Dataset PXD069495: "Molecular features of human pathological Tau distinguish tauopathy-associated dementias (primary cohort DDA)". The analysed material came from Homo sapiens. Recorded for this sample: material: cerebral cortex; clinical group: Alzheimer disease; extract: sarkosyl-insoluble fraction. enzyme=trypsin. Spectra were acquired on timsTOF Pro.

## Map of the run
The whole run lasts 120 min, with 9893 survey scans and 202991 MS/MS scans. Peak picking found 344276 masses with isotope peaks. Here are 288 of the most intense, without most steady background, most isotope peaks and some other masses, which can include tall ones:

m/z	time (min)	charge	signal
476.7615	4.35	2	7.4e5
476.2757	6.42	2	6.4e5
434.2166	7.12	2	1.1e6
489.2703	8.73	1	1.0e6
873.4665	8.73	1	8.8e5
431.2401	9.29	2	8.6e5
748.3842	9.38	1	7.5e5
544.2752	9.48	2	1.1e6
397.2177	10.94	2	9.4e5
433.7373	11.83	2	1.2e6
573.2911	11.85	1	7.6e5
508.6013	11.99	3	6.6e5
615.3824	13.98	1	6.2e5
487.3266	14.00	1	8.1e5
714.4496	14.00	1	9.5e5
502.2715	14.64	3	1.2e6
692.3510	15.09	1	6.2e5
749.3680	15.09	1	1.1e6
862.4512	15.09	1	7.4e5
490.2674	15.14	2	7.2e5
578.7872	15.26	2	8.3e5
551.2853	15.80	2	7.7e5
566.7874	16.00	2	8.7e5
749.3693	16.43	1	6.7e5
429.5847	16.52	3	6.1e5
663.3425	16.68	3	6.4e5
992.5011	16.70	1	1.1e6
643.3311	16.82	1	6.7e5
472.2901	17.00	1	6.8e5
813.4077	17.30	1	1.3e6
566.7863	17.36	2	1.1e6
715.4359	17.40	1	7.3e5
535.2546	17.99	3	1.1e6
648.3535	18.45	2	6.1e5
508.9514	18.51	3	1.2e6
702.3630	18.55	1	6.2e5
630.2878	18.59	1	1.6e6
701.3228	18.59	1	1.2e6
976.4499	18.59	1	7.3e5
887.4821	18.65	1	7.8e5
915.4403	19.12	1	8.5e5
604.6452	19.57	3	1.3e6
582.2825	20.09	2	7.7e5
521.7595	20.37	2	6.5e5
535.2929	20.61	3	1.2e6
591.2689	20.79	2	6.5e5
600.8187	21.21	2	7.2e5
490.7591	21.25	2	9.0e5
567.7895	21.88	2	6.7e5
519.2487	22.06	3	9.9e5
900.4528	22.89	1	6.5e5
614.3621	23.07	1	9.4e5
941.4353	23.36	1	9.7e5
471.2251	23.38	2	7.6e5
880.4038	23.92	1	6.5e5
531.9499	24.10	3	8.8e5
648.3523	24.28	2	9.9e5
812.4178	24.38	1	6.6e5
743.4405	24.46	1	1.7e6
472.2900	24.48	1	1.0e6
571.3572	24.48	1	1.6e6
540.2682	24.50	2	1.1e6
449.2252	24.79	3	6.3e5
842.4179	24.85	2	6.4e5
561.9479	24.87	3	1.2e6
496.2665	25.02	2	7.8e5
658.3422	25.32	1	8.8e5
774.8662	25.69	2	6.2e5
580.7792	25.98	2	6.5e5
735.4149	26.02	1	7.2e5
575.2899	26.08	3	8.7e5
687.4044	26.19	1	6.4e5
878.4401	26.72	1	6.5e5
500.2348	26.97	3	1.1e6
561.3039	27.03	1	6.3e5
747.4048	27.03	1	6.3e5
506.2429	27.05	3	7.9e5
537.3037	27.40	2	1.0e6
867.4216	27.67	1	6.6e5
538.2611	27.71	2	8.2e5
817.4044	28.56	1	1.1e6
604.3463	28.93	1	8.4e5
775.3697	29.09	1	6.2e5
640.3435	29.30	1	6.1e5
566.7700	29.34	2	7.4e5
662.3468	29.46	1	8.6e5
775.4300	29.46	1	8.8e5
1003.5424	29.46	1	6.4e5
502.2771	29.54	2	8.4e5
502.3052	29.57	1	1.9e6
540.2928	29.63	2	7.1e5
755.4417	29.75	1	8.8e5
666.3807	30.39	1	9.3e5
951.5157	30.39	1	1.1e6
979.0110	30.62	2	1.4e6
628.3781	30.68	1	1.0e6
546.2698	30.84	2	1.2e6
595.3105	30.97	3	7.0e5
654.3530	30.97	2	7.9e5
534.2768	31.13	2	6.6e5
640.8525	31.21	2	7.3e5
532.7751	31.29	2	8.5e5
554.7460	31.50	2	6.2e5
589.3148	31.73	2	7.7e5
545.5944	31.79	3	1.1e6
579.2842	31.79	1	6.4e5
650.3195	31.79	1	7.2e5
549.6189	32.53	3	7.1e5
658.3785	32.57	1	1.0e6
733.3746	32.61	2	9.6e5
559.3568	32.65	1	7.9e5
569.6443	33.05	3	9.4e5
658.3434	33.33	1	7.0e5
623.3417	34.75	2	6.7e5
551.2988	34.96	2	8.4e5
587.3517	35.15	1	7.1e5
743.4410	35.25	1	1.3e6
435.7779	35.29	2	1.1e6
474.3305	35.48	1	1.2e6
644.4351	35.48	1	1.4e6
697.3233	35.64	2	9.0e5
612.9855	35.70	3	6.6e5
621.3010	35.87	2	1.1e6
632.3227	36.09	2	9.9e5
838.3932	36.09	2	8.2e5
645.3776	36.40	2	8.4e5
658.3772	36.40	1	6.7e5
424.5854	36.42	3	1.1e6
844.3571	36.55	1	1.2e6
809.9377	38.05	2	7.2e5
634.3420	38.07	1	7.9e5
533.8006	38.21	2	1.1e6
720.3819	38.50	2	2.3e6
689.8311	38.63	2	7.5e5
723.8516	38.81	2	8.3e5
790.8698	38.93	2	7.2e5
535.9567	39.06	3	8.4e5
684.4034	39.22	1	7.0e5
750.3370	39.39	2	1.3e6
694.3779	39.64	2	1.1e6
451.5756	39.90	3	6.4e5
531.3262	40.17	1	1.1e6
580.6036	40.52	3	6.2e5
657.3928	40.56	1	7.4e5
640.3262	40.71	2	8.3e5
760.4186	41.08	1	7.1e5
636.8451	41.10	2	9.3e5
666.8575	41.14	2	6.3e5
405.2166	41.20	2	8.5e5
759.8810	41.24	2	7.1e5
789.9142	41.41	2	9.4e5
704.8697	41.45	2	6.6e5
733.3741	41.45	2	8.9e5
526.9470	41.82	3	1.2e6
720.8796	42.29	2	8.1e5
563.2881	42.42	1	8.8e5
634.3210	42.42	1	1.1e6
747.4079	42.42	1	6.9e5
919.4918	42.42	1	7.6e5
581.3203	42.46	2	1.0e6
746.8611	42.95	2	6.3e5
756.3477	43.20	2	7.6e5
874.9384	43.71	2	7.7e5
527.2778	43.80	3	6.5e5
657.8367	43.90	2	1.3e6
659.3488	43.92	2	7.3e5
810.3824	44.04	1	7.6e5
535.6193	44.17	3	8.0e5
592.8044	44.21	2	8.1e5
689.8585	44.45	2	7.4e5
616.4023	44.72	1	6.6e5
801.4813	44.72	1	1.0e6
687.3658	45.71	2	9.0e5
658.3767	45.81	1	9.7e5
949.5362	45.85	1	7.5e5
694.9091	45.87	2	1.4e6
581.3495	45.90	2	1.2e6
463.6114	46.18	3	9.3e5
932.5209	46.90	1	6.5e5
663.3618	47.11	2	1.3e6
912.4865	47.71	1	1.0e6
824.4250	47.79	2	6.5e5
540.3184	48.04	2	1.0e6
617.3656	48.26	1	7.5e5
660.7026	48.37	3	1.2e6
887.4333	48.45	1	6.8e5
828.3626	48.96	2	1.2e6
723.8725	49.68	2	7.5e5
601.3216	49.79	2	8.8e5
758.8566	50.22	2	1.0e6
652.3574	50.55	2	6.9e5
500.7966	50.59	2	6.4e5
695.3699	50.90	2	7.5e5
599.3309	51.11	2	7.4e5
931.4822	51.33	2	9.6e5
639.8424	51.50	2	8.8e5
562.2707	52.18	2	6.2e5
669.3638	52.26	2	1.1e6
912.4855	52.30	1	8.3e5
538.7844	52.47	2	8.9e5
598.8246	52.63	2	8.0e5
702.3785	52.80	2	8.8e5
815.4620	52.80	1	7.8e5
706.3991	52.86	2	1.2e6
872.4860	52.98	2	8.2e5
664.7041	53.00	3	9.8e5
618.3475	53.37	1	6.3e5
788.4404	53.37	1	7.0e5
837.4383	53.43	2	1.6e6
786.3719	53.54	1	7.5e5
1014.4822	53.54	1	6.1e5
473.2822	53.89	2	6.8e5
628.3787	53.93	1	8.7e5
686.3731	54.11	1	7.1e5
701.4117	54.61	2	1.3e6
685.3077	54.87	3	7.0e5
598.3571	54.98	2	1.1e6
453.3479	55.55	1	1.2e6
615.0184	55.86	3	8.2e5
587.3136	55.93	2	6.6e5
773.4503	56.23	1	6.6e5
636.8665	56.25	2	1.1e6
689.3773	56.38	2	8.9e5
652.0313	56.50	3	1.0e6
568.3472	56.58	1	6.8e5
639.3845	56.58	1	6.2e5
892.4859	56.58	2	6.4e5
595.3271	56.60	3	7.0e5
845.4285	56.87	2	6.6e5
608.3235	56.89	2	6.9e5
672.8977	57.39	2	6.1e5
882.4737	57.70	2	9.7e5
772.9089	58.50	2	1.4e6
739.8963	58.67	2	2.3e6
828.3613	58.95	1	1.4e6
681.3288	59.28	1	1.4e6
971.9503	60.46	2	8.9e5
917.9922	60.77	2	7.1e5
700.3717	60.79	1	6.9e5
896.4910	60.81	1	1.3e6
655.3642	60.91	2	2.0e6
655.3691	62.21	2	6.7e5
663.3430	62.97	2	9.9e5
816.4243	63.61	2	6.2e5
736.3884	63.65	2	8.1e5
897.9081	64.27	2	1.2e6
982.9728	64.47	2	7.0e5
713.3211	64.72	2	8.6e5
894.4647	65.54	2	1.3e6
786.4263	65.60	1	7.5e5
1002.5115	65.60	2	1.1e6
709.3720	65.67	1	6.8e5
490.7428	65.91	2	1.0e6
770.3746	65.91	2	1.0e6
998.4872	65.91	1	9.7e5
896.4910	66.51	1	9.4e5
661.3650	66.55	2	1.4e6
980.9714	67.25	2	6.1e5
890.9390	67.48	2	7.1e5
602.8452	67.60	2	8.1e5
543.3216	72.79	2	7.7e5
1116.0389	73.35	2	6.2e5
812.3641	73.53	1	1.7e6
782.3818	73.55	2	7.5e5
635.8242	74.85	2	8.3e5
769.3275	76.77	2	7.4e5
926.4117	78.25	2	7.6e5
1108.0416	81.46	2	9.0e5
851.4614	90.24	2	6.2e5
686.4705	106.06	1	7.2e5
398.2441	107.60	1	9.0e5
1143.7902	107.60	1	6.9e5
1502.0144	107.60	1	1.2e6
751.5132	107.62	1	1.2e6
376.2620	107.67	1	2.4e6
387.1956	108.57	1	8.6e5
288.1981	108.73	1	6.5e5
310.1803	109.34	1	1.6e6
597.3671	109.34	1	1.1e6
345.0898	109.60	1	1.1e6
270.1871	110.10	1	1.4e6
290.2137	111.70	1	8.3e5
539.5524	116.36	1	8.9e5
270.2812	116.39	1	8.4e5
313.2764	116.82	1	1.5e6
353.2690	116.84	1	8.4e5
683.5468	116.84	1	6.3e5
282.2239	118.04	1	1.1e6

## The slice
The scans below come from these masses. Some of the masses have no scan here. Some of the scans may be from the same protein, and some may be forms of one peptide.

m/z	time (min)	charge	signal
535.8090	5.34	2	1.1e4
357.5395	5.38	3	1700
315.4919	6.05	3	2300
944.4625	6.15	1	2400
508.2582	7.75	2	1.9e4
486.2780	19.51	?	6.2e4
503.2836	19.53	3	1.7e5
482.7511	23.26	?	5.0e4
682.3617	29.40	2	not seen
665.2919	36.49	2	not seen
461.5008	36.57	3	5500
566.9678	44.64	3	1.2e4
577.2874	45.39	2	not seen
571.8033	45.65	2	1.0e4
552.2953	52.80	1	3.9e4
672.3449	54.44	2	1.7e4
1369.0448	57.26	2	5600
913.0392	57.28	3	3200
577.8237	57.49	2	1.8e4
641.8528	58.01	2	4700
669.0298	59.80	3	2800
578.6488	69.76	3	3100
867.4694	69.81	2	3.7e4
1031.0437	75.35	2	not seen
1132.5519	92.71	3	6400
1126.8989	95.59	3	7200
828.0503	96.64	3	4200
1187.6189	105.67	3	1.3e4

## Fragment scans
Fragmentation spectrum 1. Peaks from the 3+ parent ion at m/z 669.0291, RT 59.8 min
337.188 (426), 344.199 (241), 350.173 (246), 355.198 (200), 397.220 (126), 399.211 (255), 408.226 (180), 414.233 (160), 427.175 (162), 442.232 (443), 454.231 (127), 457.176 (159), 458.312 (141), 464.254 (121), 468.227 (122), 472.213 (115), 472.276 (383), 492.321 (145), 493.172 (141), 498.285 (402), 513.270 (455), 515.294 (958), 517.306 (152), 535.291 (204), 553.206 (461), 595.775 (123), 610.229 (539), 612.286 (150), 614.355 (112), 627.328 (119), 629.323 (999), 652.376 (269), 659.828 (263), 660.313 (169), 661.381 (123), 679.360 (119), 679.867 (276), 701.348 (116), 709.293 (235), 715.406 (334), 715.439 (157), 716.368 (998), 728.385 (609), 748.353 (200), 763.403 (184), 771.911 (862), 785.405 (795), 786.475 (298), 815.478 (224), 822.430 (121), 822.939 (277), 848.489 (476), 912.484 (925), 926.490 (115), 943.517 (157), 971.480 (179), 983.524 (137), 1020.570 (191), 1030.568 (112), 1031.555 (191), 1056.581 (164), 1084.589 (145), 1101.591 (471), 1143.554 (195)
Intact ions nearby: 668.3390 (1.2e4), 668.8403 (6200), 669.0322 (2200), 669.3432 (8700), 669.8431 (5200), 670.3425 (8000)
Rank 1: ITFTPSSGIASEVTVPKDR (confidence 99%)
Source protein: Tenascin-R (TNR, Q92752)
Peak labels: 515.294 [y4]; 614.355 [y5]; 715.406 [y6]; 943.517 [y8]; 1030.568 [y9]; 1101.591 [y10]; 679.867 [y13^2+]; 771.911 [y15^2+]; 822.430 [y16^2+]; 926.490 [y8-NH3]; 763.403 [y15-NH3^2+]; 344.199 [b3-H2O]; 629.323 [b6-H2O]; 716.368 [b7-H2O]; 350.173 [int TFT]; 442.232 [int PSSGI]; 513.270 [int PSSGIA]

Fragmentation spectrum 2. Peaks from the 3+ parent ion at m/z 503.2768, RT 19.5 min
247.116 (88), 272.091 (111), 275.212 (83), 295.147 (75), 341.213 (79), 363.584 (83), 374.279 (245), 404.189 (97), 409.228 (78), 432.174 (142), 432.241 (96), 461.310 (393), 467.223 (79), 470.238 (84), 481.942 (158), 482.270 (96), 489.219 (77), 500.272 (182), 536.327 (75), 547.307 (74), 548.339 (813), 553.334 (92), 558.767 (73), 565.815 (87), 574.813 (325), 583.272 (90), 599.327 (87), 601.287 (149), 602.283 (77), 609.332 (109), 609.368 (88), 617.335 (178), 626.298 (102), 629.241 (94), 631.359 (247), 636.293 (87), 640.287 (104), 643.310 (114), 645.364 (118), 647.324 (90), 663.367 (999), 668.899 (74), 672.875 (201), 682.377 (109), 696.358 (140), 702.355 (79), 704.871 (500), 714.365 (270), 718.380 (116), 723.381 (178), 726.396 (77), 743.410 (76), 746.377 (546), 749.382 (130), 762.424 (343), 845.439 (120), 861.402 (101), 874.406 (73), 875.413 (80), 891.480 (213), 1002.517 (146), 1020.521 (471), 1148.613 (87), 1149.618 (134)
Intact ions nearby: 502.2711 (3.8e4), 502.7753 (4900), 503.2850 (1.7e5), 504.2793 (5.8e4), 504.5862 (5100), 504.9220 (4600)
Rank 1: VM[Oxidation]IKEEVDSSVKK (confidence 99%)
Source protein: SPATS2-like protein (SPATS2L, Q9NUQ6)
Peak labels: 275.212 [y2]; 374.279 [y3]; 461.310 [y4]; 548.339 [y5]; 663.367 [y6]; 762.424 [y7]; 891.480 [y8]; 1020.521 [y9]; 1148.613 [y10]; 574.813 [y10^2+]; 631.359 [y11^2+]; 704.871 [y12^2+]; 247.116 [b2]; 617.335 [b5]; 746.377 [b6]; 845.439 [b7]; 645.364 [y6-H2O]; 1002.517 [y9-H2O]; 565.815 [y10-H2O^2+]; 672.875 [y12-CH4SO^2+]; 696.358 [y12-NH3^2+]; 553.334 [b5-CH4SO]; 599.327 [b5-H2O]; 682.377 [b6-CH4SO]; 558.767 [b10-H2O^2+]; 718.380 [a6]; 481.942 [precursor-CH4SO^3+]; 500.272 [int IKEE]

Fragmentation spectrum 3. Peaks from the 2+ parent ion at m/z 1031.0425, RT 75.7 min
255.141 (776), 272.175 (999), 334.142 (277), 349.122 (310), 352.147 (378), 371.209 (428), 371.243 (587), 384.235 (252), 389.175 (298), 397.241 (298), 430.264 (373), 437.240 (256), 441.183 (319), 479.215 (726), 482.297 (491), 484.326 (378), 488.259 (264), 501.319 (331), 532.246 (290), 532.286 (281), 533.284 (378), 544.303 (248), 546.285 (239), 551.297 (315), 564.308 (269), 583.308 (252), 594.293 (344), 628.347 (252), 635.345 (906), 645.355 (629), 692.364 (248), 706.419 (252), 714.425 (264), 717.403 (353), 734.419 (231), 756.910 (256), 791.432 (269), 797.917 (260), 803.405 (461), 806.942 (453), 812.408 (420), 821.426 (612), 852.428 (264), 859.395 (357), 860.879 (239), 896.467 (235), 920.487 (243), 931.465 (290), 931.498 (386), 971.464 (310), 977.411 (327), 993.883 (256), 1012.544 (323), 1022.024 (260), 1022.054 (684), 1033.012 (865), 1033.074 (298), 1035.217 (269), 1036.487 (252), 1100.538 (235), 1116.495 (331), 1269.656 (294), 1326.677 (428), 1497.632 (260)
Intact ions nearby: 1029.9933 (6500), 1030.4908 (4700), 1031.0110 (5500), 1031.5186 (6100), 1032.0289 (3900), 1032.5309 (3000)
Rank 1: VVYSTLAGEQYHEVLVPR as its M+1 isotope (confidence 50%); none of these (confidence 50%)
Source protein: Tenascin-R (TNR, Q92752), if the peptide is right
Peak labels: 272.175 [y2]; 371.243 [y3]; 484.326 [y4]; 1012.544 [y8]; 1269.656 [y10]; 635.345 [y10^2+]; 1326.677 [y11]; 931.465 [y16^2+]; 734.419 [b7]; 791.432 [b8]; 920.487 [b9]; 255.141 [y2-NH3]; 797.917 [y14-NH3^2+]; 532.286 [b5-H2O]; 645.355 [b6-H2O]; 706.419 [a7]; 1022.024 [precursor-NH3^2+]

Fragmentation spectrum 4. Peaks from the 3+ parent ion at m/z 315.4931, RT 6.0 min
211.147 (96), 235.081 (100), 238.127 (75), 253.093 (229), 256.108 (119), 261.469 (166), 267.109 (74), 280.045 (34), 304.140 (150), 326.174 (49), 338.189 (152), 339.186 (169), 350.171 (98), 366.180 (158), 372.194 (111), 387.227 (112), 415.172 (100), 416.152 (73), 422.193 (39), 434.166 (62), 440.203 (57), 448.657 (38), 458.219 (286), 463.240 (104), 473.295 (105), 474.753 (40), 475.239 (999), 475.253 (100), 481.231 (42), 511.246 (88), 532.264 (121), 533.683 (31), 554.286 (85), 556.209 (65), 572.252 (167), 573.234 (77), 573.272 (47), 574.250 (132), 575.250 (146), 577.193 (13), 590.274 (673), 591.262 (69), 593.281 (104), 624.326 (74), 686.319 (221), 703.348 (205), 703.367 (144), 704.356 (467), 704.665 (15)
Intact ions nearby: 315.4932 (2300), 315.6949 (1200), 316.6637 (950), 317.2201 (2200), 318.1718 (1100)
Rank 1: SGPIDHYR (confidence 85%); none of these (confidence 15%)
Source protein: Tenascin-R (TNR, Q92752)
Peak labels: 338.189 [y2]; 475.239 [y3]; 238.127 [y3^2+]; 590.274 [y4]; 703.348 [y5]; 304.140 [b6^2+]; 458.219 [y3-NH3]; 572.252 [y4-H2O]; 573.234 [y4-NH3]; 686.319 [y5-NH3]; 253.093 [int DH]; 326.174 [int PID]; 366.180 [int IDH]

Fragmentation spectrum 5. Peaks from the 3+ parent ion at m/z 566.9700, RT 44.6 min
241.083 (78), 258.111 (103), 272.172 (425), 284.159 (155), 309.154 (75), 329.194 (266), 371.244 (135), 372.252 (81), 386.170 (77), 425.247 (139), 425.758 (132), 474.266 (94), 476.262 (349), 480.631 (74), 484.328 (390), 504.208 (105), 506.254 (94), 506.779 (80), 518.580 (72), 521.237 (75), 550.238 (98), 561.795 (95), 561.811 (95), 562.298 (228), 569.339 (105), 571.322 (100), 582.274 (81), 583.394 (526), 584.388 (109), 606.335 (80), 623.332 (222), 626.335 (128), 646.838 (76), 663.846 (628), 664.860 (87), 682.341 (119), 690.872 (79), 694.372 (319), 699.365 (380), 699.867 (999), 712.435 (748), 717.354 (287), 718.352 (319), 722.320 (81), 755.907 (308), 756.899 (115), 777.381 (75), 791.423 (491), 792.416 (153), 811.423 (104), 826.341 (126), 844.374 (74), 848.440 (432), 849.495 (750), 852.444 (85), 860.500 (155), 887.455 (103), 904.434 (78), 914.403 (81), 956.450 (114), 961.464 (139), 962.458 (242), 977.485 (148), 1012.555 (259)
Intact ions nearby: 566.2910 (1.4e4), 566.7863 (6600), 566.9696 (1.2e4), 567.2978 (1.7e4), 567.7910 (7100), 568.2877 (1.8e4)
Rank 1: STLAGEQYHEVLVPR (confidence 99%)
Source protein: Tenascin-R (TNR, Q92752)
Peak labels: 272.172 [y2]; 371.244 [y3]; 484.328 [y4]; 583.394 [y5]; 712.435 [y6]; 849.495 [y7]; 425.247 [y7^2+]; 1012.555 [y8]; 506.779 [y8^2+]; 663.846 [y11^2+]; 699.365 [y12^2+]; 755.907 [y13^2+]; 561.811 [y9-H2O^2+]; 562.298 [y9-NH3^2+]; 626.335 [y10-H2O^2+]; 284.159 [b3-H2O]; 550.238 [b10-NH3^2+]; 258.111 [int EQ]; 386.170 [int AGEQ]

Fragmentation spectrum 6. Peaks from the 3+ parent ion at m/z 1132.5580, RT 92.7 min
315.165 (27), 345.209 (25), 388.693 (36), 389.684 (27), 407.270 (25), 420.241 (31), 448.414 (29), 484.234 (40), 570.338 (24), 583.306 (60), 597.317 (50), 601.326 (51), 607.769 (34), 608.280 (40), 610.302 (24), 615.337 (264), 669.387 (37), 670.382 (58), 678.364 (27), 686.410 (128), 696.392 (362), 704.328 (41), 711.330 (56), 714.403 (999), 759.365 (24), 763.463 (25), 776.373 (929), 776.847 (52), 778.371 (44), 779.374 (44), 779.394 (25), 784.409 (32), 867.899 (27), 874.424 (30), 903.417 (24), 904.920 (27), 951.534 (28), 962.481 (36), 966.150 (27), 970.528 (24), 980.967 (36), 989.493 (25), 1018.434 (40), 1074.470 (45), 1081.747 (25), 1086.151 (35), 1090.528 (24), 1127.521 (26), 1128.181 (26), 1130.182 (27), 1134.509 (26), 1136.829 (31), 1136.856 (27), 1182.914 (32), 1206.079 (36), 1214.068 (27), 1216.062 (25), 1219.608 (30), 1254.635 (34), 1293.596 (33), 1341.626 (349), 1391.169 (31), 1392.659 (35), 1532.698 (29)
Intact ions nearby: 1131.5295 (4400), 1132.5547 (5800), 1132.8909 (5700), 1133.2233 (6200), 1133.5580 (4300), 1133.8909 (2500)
Rank 1: ATLTDLVPGTEYGVGISAVMN[Deamidated]SQQSVPATM[Oxidation]NAR (confidence 60%); ATLTDLVPGTEYGVGISAVMNSQ[Deamidated]QSVPATM[Oxidation]NAR (confidence 20%); none of these (confidence 20%)
The doubt is over which residue is modified.
Source protein: Tenascin-R (TNR, Q92752), if the peptide is right
Peak labels for the leading candidate: 608.280 [y5]; 776.373 [y7]; 388.693 [y7^2+]; 962.481 [y9]; 1090.528 [y10]; 904.920 [y17^2+]; 1214.068 [y23^2+]; 1341.626 [y26^2+]; 1391.169 [y27^2+]; 615.337 [b6]; 714.403 [b7]; 980.967 [y19-H2O^2+]; 484.234 [b5-H2O]; 597.317 [b6-H2O]; 696.392 [b7-H2O]; 686.410 [a7]; 315.165 [int QSV]

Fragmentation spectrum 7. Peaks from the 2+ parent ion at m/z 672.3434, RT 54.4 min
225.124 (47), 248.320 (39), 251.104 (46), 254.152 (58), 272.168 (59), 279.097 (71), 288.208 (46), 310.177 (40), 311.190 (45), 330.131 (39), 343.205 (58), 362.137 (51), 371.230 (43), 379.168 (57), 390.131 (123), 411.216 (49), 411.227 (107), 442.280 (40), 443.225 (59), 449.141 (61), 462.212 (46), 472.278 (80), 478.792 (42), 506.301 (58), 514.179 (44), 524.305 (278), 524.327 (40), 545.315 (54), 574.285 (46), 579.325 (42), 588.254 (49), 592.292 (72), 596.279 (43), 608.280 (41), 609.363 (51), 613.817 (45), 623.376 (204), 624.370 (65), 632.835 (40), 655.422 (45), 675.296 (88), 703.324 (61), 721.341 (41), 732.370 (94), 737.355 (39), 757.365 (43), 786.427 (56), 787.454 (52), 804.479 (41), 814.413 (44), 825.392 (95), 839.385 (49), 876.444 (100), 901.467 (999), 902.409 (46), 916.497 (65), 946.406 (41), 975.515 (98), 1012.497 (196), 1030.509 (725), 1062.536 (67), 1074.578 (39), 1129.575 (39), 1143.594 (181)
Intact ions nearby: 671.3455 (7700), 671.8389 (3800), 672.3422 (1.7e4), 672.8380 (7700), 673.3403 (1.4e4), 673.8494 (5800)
Rank 1: AEIEN[Deamidated]YVLTYK (confidence 99%)
Source protein: Tenascin-R (TNR, Q92752)
Peak labels: 310.177 [y2]; 411.227 [y3]; 524.305 [y4]; 623.376 [y5]; 901.467 [y7]; 1030.509 [y8]; 1143.594 [y9]; 506.301 [y4-H2O]; 1012.497 [y8-H2O]; 251.104 [int N[Deamidated]Y-CO]; 279.097 [int N[Deamidated]Y]

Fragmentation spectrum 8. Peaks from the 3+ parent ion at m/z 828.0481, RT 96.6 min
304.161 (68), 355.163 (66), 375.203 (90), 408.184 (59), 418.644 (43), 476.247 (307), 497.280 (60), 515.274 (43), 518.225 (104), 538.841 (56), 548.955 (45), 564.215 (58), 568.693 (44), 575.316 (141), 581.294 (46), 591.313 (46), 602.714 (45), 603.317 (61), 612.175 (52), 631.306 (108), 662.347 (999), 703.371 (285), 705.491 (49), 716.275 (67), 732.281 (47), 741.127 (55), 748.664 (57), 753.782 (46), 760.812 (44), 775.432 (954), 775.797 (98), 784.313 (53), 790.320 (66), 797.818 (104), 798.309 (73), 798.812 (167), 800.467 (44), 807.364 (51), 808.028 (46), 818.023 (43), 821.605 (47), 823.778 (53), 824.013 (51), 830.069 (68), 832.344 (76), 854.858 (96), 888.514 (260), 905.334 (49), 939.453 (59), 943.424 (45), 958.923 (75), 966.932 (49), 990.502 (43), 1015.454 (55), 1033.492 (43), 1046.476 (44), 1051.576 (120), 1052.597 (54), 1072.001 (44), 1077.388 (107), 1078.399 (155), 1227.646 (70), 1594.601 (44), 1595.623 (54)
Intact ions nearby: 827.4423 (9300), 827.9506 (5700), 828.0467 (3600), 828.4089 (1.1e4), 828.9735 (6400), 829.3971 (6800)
Rank 1: TSYTLTDLEPGAEYIISVTAER, carrying an iron(III) ion in place of three protons (+52.911 Da) at an undetermined site (confidence 90%)
Source protein: Tenascin-R (TNR, Q92752)
Peak labels: 304.161 [y2]; 375.203 [y3]; 476.247 [y4]; 575.316 [y5]; 662.347 [y6]; 775.432 [y7]; 888.514 [y8]; 1051.576 [y9]; 703.371 [y13^2+]; 958.923 [y17^2+]; 1015.454 [y18^2+]; 1077.388 [b9]; 1594.601 [b14]; 355.163 [int EPGA]; 518.225 [int PGAEY]; 631.306 [int PGAEYI]

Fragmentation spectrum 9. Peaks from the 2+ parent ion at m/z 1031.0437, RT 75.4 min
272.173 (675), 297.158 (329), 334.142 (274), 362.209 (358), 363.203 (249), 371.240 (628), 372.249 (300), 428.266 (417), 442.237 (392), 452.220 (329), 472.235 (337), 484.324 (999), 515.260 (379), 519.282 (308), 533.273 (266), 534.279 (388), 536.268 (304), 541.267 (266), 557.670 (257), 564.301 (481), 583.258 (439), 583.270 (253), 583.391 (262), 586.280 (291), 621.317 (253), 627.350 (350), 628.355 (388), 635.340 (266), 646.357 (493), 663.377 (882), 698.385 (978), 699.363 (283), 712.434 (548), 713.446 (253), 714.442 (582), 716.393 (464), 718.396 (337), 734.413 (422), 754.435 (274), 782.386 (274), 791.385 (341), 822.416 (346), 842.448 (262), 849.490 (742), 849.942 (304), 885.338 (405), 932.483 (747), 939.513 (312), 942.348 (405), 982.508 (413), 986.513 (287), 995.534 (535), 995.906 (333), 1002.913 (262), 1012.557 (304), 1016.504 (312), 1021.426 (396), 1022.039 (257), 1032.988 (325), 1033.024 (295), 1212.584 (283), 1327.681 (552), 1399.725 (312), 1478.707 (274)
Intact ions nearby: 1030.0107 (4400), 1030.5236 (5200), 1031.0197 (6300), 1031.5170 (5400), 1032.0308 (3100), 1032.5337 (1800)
Rank 1: VVYSTLAGEQYHEVLVPR as its M+1 isotope (confidence 55%); VVYSTLAGEQ[Deamidated]YHEVLVPR (confidence 30%); none of these (confidence 15%)
A deamidated peptide is hard to tell from a heavier isotope of the unmodified one.
Source protein: Tenascin-R (TNR, Q92752)
Peak labels for the leading candidate: 272.173 [y2]; 371.240 [y3]; 484.324 [y4]; 583.391 [y5]; 712.434 [y6]; 849.490 [y7]; 1012.557 [y8]; 635.340 [y10^2+]; 699.363 [y12^2+]; 849.942 [y15^2+]; 362.209 [b3]; 663.377 [b6]; 734.413 [b7]; 995.534 [y8-NH3]; 716.393 [b7-H2O]; 1022.039 [precursor-NH3^2+]

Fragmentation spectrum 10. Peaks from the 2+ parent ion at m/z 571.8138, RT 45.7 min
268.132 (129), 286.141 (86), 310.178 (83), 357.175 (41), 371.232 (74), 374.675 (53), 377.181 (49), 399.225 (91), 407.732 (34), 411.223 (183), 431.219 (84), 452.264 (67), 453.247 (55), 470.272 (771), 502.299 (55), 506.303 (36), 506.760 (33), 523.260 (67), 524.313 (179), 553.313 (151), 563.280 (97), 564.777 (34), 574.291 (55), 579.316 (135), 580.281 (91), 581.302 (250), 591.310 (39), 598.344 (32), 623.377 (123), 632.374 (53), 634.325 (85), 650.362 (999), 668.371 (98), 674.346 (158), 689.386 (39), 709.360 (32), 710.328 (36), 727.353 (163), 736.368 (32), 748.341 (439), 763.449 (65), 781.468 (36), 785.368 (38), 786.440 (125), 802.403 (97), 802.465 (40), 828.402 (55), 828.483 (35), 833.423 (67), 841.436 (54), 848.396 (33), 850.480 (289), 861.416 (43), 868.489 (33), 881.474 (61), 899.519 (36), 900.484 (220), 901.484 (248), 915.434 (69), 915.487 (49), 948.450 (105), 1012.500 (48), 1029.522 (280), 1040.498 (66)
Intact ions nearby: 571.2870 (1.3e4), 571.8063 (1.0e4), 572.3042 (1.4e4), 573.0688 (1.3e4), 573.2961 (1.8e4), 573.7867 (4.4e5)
Against scan 7, the neutral mass is about 201.06 Da lighter. Recurring here: that scan's y2, y3, y4 and y5.
Rank 1: IENYVLTYK (confidence 99%)
Source protein: Tenascin-R (TNR, Q92752)
Peak labels: 310.178 [y2]; 411.223 [y3]; 524.313 [y4]; 623.377 [y5]; 786.440 [y6]; 900.484 [y7]; 1029.522 [y8]; 357.175 [b3]; 506.303 [y4-H2O]; 1012.500 [y8-NH3]; 506.760 [y8-NH3^2+]; 901.484 [y7 iso1]

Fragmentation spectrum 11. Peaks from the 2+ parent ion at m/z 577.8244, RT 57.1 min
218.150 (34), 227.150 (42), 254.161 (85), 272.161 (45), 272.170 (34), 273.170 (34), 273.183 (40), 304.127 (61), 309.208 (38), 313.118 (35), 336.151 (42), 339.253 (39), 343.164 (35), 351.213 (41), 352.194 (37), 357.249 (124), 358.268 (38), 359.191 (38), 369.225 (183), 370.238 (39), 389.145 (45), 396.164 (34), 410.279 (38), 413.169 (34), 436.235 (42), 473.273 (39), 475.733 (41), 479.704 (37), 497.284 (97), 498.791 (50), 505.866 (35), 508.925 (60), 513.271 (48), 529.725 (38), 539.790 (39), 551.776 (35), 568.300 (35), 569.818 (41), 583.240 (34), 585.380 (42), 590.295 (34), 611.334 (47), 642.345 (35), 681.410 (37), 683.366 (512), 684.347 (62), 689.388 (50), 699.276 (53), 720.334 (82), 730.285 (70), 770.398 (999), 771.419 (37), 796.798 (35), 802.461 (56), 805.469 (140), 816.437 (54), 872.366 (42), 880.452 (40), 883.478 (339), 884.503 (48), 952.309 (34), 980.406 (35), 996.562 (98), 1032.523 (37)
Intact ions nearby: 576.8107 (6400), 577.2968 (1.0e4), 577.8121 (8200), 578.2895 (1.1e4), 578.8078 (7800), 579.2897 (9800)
Rank 1: SALISWQPPR (confidence 99%)
Source protein: Tenascin-R (TNR, Q92752)
Peak labels: 272.170 [y2]; 369.225 [y3]; 497.284 [y4]; 683.366 [y5]; 770.398 [y6]; 996.562 [y8]; 498.791 [y8^2+]; 272.161 [b3]; 883.478 [b8]; 254.161 [y2-H2O]; 351.213 [y3-H2O]; 352.194 [y3-NH3]

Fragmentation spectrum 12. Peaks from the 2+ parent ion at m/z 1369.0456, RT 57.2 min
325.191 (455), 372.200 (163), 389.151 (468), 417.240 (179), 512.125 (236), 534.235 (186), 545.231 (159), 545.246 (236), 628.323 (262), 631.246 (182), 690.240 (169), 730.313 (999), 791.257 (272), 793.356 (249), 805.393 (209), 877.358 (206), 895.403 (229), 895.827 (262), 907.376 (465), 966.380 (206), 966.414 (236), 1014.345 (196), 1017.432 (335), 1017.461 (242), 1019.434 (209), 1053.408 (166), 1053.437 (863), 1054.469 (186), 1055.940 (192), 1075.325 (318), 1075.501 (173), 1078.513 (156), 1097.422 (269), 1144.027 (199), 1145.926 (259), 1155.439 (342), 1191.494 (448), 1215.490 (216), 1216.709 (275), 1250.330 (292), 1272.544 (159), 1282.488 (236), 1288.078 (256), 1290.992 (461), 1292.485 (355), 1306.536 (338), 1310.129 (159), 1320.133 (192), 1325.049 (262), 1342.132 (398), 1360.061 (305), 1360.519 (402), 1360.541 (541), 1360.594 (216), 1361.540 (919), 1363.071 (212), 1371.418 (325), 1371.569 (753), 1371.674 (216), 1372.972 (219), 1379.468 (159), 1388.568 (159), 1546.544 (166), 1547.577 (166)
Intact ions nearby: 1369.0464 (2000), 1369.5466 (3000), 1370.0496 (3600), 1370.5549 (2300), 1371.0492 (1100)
Rank 1: GVC[Propionamide]VDGQC[Propionamide]IC[Propionamide]DSEYSGDDC[Propionamide]SELR (confidence 90%)
Source protein: Tenascin-R (TNR, Q92752)
Peak labels: 417.240 [y3]; 793.356 [y6]; 1215.490 [y10]; 1290.992 [y21^2+]; 545.246 [b5]; 730.313 [b7]; 1017.461 [b9]; 1191.494 [b10]; 1306.536 [b11]; 1145.926 [y19-NH3^2+]; 1282.488 [y21-NH3^2+]; 1360.061 [precursor-H2O^2+]; 1360.541 [precursor-NH3^2+]; 389.151 [int C[Propionamide]VD]

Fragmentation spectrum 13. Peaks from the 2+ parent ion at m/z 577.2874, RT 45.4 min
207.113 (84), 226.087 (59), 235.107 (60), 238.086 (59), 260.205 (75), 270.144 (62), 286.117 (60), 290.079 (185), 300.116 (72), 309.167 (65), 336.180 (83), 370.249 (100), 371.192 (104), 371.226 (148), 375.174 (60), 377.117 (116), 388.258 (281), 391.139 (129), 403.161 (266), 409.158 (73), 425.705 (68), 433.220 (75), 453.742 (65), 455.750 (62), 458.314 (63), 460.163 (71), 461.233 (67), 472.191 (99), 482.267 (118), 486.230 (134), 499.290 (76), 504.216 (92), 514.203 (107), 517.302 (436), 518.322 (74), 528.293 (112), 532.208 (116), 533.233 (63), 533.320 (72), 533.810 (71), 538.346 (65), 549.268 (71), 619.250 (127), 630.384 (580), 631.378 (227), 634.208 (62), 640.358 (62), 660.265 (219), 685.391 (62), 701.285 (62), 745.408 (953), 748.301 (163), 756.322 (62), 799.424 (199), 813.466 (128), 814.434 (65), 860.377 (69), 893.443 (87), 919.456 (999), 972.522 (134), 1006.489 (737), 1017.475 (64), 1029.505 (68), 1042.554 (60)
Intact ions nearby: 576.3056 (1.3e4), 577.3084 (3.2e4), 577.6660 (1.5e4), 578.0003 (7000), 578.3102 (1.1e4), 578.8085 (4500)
Rank 1: FSC[Propionamide]DIEQLK (confidence 99%)
Source protein: SPATS2-like protein (SPATS2L, Q9NUQ6)
Peak labels: 388.258 [y3]; 517.302 [y4]; 630.384 [y5]; 745.408 [y6]; 919.456 [y7]; 1006.489 [y8]; 235.107 [b2]; 409.158 [b3]; 370.249 [y3-H2O]; 371.226 [y3-NH3]; 499.290 [y4-H2O]; 391.139 [b3-H2O]; 619.250 [b5-H2O]; 748.301 [b6-H2O]; 207.113 [a2]; 290.079 [int C[Propionamide]D]; 371.192 [int IEQ]; 532.208 [int C[Propionamide]DIE]

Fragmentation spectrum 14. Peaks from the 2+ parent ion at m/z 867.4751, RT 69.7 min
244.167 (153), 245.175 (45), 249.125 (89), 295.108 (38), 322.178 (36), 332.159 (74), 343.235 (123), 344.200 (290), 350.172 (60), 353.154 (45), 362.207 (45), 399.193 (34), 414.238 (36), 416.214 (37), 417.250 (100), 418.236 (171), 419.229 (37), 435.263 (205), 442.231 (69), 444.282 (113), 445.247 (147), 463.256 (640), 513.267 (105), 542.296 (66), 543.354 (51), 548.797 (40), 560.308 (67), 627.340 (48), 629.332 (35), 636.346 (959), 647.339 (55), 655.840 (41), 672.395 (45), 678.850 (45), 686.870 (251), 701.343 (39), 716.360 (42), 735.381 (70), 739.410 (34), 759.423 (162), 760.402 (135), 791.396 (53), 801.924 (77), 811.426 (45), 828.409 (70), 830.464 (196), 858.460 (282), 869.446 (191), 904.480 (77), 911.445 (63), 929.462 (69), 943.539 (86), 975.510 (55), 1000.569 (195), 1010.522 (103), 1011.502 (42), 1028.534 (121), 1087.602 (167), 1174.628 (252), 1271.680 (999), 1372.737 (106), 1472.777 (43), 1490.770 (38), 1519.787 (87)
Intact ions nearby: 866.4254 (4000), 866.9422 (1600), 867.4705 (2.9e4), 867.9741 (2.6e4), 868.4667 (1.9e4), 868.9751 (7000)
Relative to scan 1, the neutral mass is about 271.13 Da lighter. Shifted by that mass: scan 1's y4 to 244.167 (y2 here), y6 to 444.282 (y4 here), y8 to 672.395 (y6 here), y9 to 759.423 (y7 here), y10 to 830.464 (y8 here).
Rank 1: ITFTPSSGIASEVTVPK (confidence 99%)
Source protein: Tenascin-R (TNR, Q92752)
Peak labels: 244.167 [y2]; 343.235 [y3]; 444.282 [y4]; 543.354 [y5]; 672.395 [y6]; 759.423 [y7]; 830.464 [y8]; 943.539 [y9]; 1000.569 [y10]; 1087.602 [y11]; 1174.628 [y12]; 1271.680 [y13]; 636.346 [y13^2+]; 1372.737 [y14]; 686.870 [y14^2+]; 1519.787 [y15]; 760.402 [y15^2+]; 362.207 [b3]; 463.256 [b4]; 560.308 [b5]; 647.339 [b6]; 791.396 [b8]; 904.480 [b9]; 975.510 [b10]; 1490.770 [b15]; 627.340 [y13-H2O^2+]; 801.924 [y16-H2O^2+]; 344.200 [b3-H2O]; 445.247 [b4-H2O]; 542.296 [b5-H2O]; 629.332 [b6-H2O]; 716.360 [b7-H2O]; 1472.777 [b15-H2O]; 435.263 [a4]; 858.460 [precursor-H2O^2+]; 249.125 [int TF]; 332.159 [int TFT-H2O]; 350.172 [int TFT]; 442.231 [int PSSGI]; 513.267 [int PSSGIA]

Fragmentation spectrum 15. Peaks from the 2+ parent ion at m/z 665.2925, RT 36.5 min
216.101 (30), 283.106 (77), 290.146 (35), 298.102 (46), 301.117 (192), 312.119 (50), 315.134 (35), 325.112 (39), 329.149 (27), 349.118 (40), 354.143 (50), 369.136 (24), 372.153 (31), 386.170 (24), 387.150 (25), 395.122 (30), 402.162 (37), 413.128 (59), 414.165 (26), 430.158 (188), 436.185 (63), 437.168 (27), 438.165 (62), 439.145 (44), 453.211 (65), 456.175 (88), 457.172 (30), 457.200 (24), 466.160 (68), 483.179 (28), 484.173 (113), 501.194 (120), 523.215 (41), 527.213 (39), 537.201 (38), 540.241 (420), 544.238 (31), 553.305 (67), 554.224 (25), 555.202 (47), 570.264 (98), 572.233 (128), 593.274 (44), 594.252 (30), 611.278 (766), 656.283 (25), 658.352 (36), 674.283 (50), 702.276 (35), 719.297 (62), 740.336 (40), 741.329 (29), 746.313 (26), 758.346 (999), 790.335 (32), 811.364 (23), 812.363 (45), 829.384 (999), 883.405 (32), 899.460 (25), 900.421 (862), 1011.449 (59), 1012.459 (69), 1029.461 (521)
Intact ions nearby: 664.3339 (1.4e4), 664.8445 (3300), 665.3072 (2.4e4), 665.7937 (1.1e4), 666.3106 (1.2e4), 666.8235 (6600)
Rank 1: DGQEAAFASYDR (confidence 99%)
Source protein: Tenascin-R (TNR, Q92752)
Peak labels: 290.146 [y2]; 453.211 [y3]; 540.241 [y4]; 611.278 [y5]; 758.346 [y6]; 829.384 [y7]; 900.421 [y8]; 1029.461 [y9]; 301.117 [b3]; 430.158 [b4]; 501.194 [b5]; 572.233 [b6]; 719.297 [b7]; 790.335 [b8]; 436.185 [y3-NH3]; 523.215 [y4-NH3]; 594.252 [y5-NH3]; 740.336 [y6-H2O]; 812.363 [y7-NH3]; 1011.449 [y9-H2O]; 570.264 [y10-H2O^2+]; 283.106 [b3-H2O]; 413.128 [b4-NH3]; 483.179 [b5-H2O]; 484.173 [b5-NH3]; 554.224 [b6-H2O]; 555.202 [b6-NH3]; 702.276 [b7-NH3]; 402.162 [a4]; 544.238 [a6]; 656.283 [precursor-H2O^2+]; 386.170 [int GQEA]; 437.168 [int ASYD]; 1012.459 [y9-H2O iso1]

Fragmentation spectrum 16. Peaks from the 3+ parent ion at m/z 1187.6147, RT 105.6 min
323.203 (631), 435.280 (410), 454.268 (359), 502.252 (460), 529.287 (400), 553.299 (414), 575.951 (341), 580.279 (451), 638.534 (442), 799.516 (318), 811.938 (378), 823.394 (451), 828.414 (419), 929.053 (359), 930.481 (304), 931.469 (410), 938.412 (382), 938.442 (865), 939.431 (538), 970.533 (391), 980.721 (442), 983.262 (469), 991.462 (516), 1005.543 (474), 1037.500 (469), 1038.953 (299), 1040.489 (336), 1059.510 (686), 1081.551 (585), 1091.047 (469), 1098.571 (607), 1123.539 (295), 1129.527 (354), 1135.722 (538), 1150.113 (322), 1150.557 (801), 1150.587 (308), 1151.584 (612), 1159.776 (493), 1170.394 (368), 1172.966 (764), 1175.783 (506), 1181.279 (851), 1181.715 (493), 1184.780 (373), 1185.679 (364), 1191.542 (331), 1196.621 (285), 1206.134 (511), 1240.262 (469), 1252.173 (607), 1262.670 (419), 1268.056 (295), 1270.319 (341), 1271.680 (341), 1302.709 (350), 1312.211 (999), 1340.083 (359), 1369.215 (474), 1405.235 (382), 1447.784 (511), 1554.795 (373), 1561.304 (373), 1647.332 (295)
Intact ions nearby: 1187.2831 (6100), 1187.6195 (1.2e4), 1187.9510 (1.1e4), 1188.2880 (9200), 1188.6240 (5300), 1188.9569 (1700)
Rank 1: APVGEVEN[Deamidated]YVIVLTHFAVAGETILVDGVSEEFR (confidence 75%); none of these (confidence 25%)
Source protein: Tenascin-R (TNR, Q92752), if the peptide is right
Peak labels: 580.279 [y4]; 823.394 [y7]; 938.412 [y8]; 1037.500 [y9]; 1150.587 [y10]; 1647.332 [y30^2+]; 553.299 [b6]; 1059.510 [b10]; 1271.680 [b12]; 811.938 [b15^2+]; 970.533 [b18^2+]; 1206.134 [b23^2+]; 1262.670 [b24^2+]; 1312.211 [b25^2+]; 1447.784 [b28^2+]

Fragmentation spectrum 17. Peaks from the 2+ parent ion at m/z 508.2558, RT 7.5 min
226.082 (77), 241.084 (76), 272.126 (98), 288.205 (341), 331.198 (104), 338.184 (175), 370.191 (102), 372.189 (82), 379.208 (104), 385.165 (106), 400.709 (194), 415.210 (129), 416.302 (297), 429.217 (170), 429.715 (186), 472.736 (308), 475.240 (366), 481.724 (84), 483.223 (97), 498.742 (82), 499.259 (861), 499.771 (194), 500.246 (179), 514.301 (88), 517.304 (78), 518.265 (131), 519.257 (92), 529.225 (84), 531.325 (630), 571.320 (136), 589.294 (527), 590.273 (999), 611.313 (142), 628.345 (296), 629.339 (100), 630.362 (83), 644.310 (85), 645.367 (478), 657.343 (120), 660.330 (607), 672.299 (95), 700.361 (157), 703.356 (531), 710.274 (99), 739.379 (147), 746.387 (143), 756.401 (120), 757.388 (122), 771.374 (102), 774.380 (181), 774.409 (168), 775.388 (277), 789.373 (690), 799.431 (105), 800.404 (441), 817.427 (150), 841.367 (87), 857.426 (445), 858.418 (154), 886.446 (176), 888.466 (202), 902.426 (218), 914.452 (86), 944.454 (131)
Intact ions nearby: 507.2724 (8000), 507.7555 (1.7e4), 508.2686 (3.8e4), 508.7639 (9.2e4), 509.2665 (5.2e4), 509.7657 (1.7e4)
Relative to scan 4, the neutral mass is about 71.04 Da heavier. Shared peaks include that scan's y2, y3, y4 and y5.
Rank 1: ASGPIDHYR (confidence 99%)
Source protein: Tenascin-R (TNR, Q92752)
Peak labels: 338.184 [y2]; 475.240 [y3]; 590.273 [y4]; 703.356 [y5]; 800.404 [y6]; 400.709 [y6^2+]; 857.426 [y7]; 429.217 [y7^2+]; 944.454 [y8]; 472.736 [y8^2+]; 429.715 [y7^2+ iso1]

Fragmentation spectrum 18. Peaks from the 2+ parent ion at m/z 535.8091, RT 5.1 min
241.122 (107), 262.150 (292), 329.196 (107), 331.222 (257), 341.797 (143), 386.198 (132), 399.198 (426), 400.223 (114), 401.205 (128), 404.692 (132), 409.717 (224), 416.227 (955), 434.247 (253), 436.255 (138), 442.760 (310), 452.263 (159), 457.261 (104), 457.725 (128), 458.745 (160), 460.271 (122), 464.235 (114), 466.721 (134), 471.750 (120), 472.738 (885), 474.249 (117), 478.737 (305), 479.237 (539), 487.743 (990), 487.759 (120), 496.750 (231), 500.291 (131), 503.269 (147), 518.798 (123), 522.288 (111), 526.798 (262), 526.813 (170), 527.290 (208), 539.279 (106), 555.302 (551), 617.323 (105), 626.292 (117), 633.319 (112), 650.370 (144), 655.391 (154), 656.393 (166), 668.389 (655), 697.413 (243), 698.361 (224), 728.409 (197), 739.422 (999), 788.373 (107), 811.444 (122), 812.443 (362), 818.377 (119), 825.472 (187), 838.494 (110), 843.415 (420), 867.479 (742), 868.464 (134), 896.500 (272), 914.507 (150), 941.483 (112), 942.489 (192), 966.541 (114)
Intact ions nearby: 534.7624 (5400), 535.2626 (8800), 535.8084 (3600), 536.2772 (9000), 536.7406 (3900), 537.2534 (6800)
Rank 1: SVQALRPGSR (confidence 99%)
Source protein: Tenascin-R (TNR, Q92752)
Peak labels: 262.150 [y2]; 416.227 [y4]; 442.760 [y8^2+]; 655.391 [b6]; 896.500 [b9]; 399.198 [y4-NH3]; 555.302 [y5-NH3]; 668.389 [y6-NH3]; 739.422 [y7-NH3]; 867.479 [y8-NH3]; 434.247 [y8-NH3^2+]; 966.541 [y9-NH3]; 526.798 [precursor-H2O^2+]; 527.290 [precursor-NH3^2+]

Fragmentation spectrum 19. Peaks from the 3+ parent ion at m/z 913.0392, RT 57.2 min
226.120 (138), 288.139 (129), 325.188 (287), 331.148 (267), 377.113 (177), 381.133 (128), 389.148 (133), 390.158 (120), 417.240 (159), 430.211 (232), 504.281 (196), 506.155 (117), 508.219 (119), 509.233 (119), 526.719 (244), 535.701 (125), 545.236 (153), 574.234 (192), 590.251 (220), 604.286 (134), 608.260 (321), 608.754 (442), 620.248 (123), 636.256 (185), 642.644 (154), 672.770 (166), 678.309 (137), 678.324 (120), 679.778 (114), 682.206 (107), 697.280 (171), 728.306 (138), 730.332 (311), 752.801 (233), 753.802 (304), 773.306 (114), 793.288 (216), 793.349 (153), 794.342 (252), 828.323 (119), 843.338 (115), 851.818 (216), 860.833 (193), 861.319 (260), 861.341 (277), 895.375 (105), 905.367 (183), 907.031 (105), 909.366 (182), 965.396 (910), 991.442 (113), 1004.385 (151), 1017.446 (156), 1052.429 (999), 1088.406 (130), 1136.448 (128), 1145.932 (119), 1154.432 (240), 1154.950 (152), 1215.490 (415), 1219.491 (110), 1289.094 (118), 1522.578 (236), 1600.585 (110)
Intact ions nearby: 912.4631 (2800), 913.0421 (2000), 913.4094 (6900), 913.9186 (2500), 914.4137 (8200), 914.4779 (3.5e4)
Same neutral mass as scan 12, at another charge and at about the same time. Shared peaks include scan 12's b5, b9, y3, y6 and y10.
Rank 1: GVC[Propionamide]VDGQC[Propionamide]IC[Propionamide]DSEYSGDDC[Propionamide]SELR (confidence 99%)
Source protein: Tenascin-R (TNR, Q92752)
Peak labels: 417.240 [y3]; 504.281 [y4]; 678.324 [y5]; 793.349 [y6]; 965.396 [y8]; 1052.429 [y9]; 526.719 [y9^2+]; 1215.490 [y10]; 608.260 [y10^2+]; 672.770 [y11^2+]; 860.833 [y14^2+]; 1004.385 [y16^2+]; 1154.432 [y19^2+]; 331.148 [b3]; 430.211 [b4]; 545.236 [b5]; 1017.446 [b9]; 1522.578 [b13]; 851.818 [y14-H2O^2+]; 1088.406 [y18-NH3^2+]; 1145.932 [y19-NH3^2+]; 907.031 [precursor-H2O^3+]; 288.139 [int C[Propionamide]I]; 377.113 [int C[Propionamide]DS]; 389.148 [int C[Propionamide]VD]; 506.155 [int C[Propionamide]DSE]; 861.341 [y14^2+ iso1]

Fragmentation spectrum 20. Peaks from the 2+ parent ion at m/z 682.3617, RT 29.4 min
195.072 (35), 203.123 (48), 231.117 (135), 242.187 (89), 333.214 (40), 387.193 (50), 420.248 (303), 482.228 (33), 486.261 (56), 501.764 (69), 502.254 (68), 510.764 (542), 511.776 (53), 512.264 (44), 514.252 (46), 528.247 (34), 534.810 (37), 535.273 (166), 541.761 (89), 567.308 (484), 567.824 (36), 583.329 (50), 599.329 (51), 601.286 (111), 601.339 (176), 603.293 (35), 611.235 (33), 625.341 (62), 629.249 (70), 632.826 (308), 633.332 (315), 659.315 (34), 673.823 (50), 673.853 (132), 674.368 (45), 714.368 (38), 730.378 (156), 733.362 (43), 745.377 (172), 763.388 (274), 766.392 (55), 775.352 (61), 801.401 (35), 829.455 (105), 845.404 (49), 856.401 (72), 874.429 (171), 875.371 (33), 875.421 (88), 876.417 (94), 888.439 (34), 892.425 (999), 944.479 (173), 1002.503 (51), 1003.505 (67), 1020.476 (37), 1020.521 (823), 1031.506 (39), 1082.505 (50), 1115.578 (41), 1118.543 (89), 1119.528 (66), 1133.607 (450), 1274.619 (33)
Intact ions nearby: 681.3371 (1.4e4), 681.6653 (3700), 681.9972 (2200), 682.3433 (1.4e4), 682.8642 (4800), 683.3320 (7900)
Rank 1: VMIKEEVDSSVK (confidence 99%)
Source protein: SPATS2-like protein (SPATS2L, Q9NUQ6)
Peak labels: 333.214 [y3]; 420.248 [y4]; 535.273 [y5]; 763.388 [y7]; 892.425 [y8]; 1020.521 [y9]; 510.764 [y9^2+]; 1133.607 [y10]; 567.308 [y10^2+]; 632.826 [y11^2+]; 231.117 [b2]; 601.339 [b5]; 730.378 [b6]; 829.455 [b7]; 944.479 [b8]; 1031.506 [b9]; 1118.543 [b10]; 745.377 [y7-H2O]; 1002.503 [y9-H2O]; 1003.505 [y9-NH3]; 501.764 [y9-H2O^2+]; 502.254 [y9-NH3^2+]; 583.329 [b5-H2O]; 203.123 [a2]; 673.853 [precursor-NH3^2+]; 242.187 [int IK]; 633.332 [y11^2+ iso1]

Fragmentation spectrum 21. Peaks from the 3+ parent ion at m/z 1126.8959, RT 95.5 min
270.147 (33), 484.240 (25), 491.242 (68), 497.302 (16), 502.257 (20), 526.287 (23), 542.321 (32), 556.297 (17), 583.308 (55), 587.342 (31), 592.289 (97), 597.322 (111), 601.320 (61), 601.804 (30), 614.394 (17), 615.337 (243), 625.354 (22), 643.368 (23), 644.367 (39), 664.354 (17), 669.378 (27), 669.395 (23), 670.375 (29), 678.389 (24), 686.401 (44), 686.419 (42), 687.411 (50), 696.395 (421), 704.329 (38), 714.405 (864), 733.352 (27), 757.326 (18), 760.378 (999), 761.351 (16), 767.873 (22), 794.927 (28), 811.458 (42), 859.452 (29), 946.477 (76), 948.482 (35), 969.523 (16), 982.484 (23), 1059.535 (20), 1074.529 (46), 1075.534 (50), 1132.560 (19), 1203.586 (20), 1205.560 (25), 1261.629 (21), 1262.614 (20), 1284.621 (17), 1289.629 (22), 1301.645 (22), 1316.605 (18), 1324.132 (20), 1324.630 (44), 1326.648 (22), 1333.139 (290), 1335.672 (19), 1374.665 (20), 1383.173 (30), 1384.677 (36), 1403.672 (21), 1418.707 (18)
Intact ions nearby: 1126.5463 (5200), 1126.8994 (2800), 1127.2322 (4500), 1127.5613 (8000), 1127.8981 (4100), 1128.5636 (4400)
Rank 1: ATLTDLVPGTEYGVGISAVMNSQQSVPATMNAR (confidence 99%)
Source protein: Tenascin-R (TNR, Q92752)
Peak labels: 491.242 [y4]; 592.289 [y5]; 760.378 [y7]; 859.452 [y8]; 946.477 [y9]; 1074.529 [y10]; 601.804 [y11^2+]; 1289.629 [y12]; 1403.672 [y13]; 767.873 [y14^2+]; 1059.535 [y21^2+]; 1205.560 [y23^2+]; 1284.621 [y25^2+]; 1333.139 [y26^2+]; 502.257 [b5]; 615.337 [b6]; 714.405 [b7]; 811.458 [b8]; 969.523 [b10]; 1261.629 [b12]; 1132.560 [y22-NH3^2+]; 1324.132 [y26-H2O^2+]; 1324.630 [y26-NH3^2+]; 484.240 [b5-H2O]; 597.322 [b6-H2O]; 696.395 [b7-H2O]; 587.342 [a6]; 270.147 [int PAT]; 1075.534 [y10 iso1]

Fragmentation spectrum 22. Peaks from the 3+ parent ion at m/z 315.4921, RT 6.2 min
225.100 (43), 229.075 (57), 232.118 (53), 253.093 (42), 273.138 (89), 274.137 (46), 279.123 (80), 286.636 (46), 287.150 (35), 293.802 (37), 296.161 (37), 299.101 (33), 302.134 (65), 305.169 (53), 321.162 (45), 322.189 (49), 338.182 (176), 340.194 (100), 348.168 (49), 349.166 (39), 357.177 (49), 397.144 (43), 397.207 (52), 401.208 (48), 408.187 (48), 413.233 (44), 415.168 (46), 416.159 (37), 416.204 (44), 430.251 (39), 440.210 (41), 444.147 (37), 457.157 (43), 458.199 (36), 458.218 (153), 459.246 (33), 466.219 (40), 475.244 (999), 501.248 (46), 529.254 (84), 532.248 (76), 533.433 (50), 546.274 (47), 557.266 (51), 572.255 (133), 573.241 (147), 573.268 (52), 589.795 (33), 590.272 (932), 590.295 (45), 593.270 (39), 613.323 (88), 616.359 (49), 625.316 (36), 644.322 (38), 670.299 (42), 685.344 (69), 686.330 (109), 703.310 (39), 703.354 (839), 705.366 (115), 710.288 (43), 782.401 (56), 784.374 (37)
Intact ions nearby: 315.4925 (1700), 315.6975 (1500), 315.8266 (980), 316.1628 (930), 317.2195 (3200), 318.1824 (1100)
The same precursor as scan 4 and at about the same time. The peaks in common include scan 4's y2, y3, y4 and y5.
Rank 1: SGPIDHYR (confidence 98%)
Source protein: Tenascin-R (TNR, Q92752)
Peak labels: 338.182 [y2]; 475.244 [y3]; 590.272 [y4]; 703.354 [y5]; 321.162 [y2-NH3]; 458.218 [y3-NH3]; 572.255 [y4-H2O]; 573.241 [y4-NH3]; 286.636 [y4-H2O^2+]; 685.344 [y5-H2O]; 686.330 [y5-NH3]; 782.401 [y6-H2O]; 225.100 [int DH-CO]; 253.093 [int DH]; 416.159 [int DHY]

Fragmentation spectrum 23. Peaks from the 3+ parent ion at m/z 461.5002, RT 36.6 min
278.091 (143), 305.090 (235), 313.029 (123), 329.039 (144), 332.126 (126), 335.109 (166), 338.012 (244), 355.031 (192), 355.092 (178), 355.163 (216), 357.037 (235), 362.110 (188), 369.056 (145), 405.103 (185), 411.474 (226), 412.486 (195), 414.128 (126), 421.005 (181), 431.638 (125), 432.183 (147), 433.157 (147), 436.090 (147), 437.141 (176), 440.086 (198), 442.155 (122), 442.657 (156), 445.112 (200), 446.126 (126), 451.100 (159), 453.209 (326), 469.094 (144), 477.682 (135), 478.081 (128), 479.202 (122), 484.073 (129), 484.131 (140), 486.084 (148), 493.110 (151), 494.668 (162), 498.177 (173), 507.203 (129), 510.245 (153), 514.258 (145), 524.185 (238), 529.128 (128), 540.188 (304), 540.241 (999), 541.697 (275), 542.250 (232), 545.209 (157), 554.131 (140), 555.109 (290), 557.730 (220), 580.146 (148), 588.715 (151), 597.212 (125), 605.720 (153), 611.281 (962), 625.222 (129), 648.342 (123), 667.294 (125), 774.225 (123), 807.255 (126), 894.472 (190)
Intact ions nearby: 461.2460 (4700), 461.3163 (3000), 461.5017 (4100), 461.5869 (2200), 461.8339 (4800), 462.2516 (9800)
Rank 1: DGQEAAFASYDR, carrying an iron(III) ion in place of three protons (+52.911 Da) at an undetermined site (confidence 40%); none of these (confidence 60%)
Source protein: Tenascin-R (TNR, Q92752), if the peptide is right
Peak labels: 453.209 [y3]; 540.241 [y4]; 611.281 [y5]; 605.720 [y10^2+]; 597.212 [y10-NH3^2+]; 625.222 [y11-H2O^2+]

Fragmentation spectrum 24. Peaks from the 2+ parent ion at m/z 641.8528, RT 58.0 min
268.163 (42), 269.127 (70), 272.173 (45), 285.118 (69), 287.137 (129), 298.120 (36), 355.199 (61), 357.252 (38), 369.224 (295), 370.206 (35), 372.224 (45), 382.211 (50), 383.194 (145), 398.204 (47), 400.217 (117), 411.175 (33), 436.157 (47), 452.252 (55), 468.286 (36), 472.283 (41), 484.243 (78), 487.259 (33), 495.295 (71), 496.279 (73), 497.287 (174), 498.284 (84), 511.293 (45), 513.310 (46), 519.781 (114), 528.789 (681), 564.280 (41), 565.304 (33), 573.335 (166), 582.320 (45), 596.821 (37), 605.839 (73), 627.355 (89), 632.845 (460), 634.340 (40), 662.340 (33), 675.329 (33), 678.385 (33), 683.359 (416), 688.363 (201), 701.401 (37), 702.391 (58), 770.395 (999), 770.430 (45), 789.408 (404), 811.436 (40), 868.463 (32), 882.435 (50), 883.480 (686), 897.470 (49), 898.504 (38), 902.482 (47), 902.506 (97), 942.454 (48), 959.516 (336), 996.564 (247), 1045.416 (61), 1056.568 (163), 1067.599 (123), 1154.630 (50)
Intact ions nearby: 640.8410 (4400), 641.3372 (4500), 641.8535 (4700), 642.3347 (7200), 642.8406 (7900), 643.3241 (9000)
Against scan 11, the neutral mass is about 128.06 Da heavier. Shared peaks include that scan's y2, y3, y4, y5, y6 and y8. Shifted by that mass: that scan's b3 to 400.217 (b4 here).
Rank 1: QSALISWQPPR (confidence 99%)
Source protein: Tenascin-R (TNR, Q92752)
Peak labels: 272.173 [y2]; 369.224 [y3]; 497.287 [y4]; 683.359 [y5]; 770.395 [y6]; 883.480 [y7]; 996.564 [y8]; 1067.599 [y9]; 1154.630 [y10]; 287.137 [b3]; 400.217 [b4]; 513.310 [b5]; 269.127 [b3-H2O]; 382.211 [b4-H2O]; 383.194 [b4-NH3]; 495.295 [b5-H2O]; 496.279 [b5-NH3]; 582.320 [b6-H2O]; 372.224 [a4]; 632.845 [precursor-H2O^2+]
Probably co-isolated: DIPGLTDTTVPR/2 at m/z 642.85, with 573.335 [y5]; 688.363 [y6]; 789.408 [y7]; 959.516 [y9]; 1056.568 [y10]

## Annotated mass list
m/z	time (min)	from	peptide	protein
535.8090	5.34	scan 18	SVQALRPGSR	TNR
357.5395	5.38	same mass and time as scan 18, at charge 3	SVQALRPGSR	TNR
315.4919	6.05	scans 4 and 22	SGPIDHYR	TNR
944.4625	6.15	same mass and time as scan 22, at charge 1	SGPIDHYR	TNR
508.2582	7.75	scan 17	ASGPIDHYR	TNR
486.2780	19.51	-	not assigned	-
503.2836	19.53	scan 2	VM[Oxidation]IKEEVDSSVKK	SPATS2L
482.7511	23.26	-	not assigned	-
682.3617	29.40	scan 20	VMIKEEVDSSVK	SPATS2L
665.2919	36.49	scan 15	DGQEAAFASYDR	TNR
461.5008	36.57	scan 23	DGQEAAFASYDR + an iron(III) ion in place of three protons (+52.911 Da) (site open) (only a guess)	TNR, if the peptide is right
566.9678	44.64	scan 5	STLAGEQYHEVLVPR	TNR
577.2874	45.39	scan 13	FSC[Propionamide]DIEQLK	SPATS2L
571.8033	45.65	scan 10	IENYVLTYK	TNR
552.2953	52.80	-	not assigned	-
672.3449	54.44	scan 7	AEIEN[Deamidated]YVLTYK	TNR
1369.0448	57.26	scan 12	GVC[Propionamide]VDGQC[Propionamide]IC[Propionamide]DSEYSGDDC[Propionamide]SELR	TNR
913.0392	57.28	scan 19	GVC[Propionamide]VDGQC[Propionamide]IC[Propionamide]DSEYSGDDC[Propionamide]SELR	TNR
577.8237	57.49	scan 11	SALISWQPPR	TNR
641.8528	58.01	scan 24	QSALISWQPPR	TNR
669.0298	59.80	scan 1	ITFTPSSGIASEVTVPKDR	TNR
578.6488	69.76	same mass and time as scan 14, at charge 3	ITFTPSSGIASEVTVPK	TNR
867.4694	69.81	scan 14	ITFTPSSGIASEVTVPK	TNR
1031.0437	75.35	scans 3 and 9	VVYSTLAGEQYHEVLVPR as its M+1 isotope (uncertain)	TNR
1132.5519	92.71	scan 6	ATLTDLVPGTEYGVGISAVMN[Deamidated]SQQSVPATM[Oxidation]NAR (uncertain)	TNR, if the peptide is right
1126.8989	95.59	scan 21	ATLTDLVPGTEYGVGISAVMNSQQSVPATMNAR	TNR
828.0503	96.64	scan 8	TSYTLTDLEPGAEYIISVTAER plus an iron(III) ion in place of three protons (+52.911 Da), site not determined	TNR
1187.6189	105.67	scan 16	APVGEVEN[Deamidated]YVIVLTHFAVAGETILVDGVSEEFR (uncertain)	TNR, if the peptide is right

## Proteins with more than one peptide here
- Scans 1, 4, 5, 7, 8, 9, 10, 11, 12, 14, 15, 17, 18, 19, 21, 22 and 24: 15 peptides of Tenascin-R (TNR, Q92752). These scans cover residues 212-234, 560-569, 626-643, 651-683, 709-758, 1055-1076 and 1232-1243 of its 1358 residues. Scans 3, 6, 16 and 23 may belong here too.
- Scans 2, 13 and 20: 3 peptides of SPATS2-like protein (SPATS2L, Q9NUQ6). These scans cover residues 240-252 and 337-345 of its 558 residues.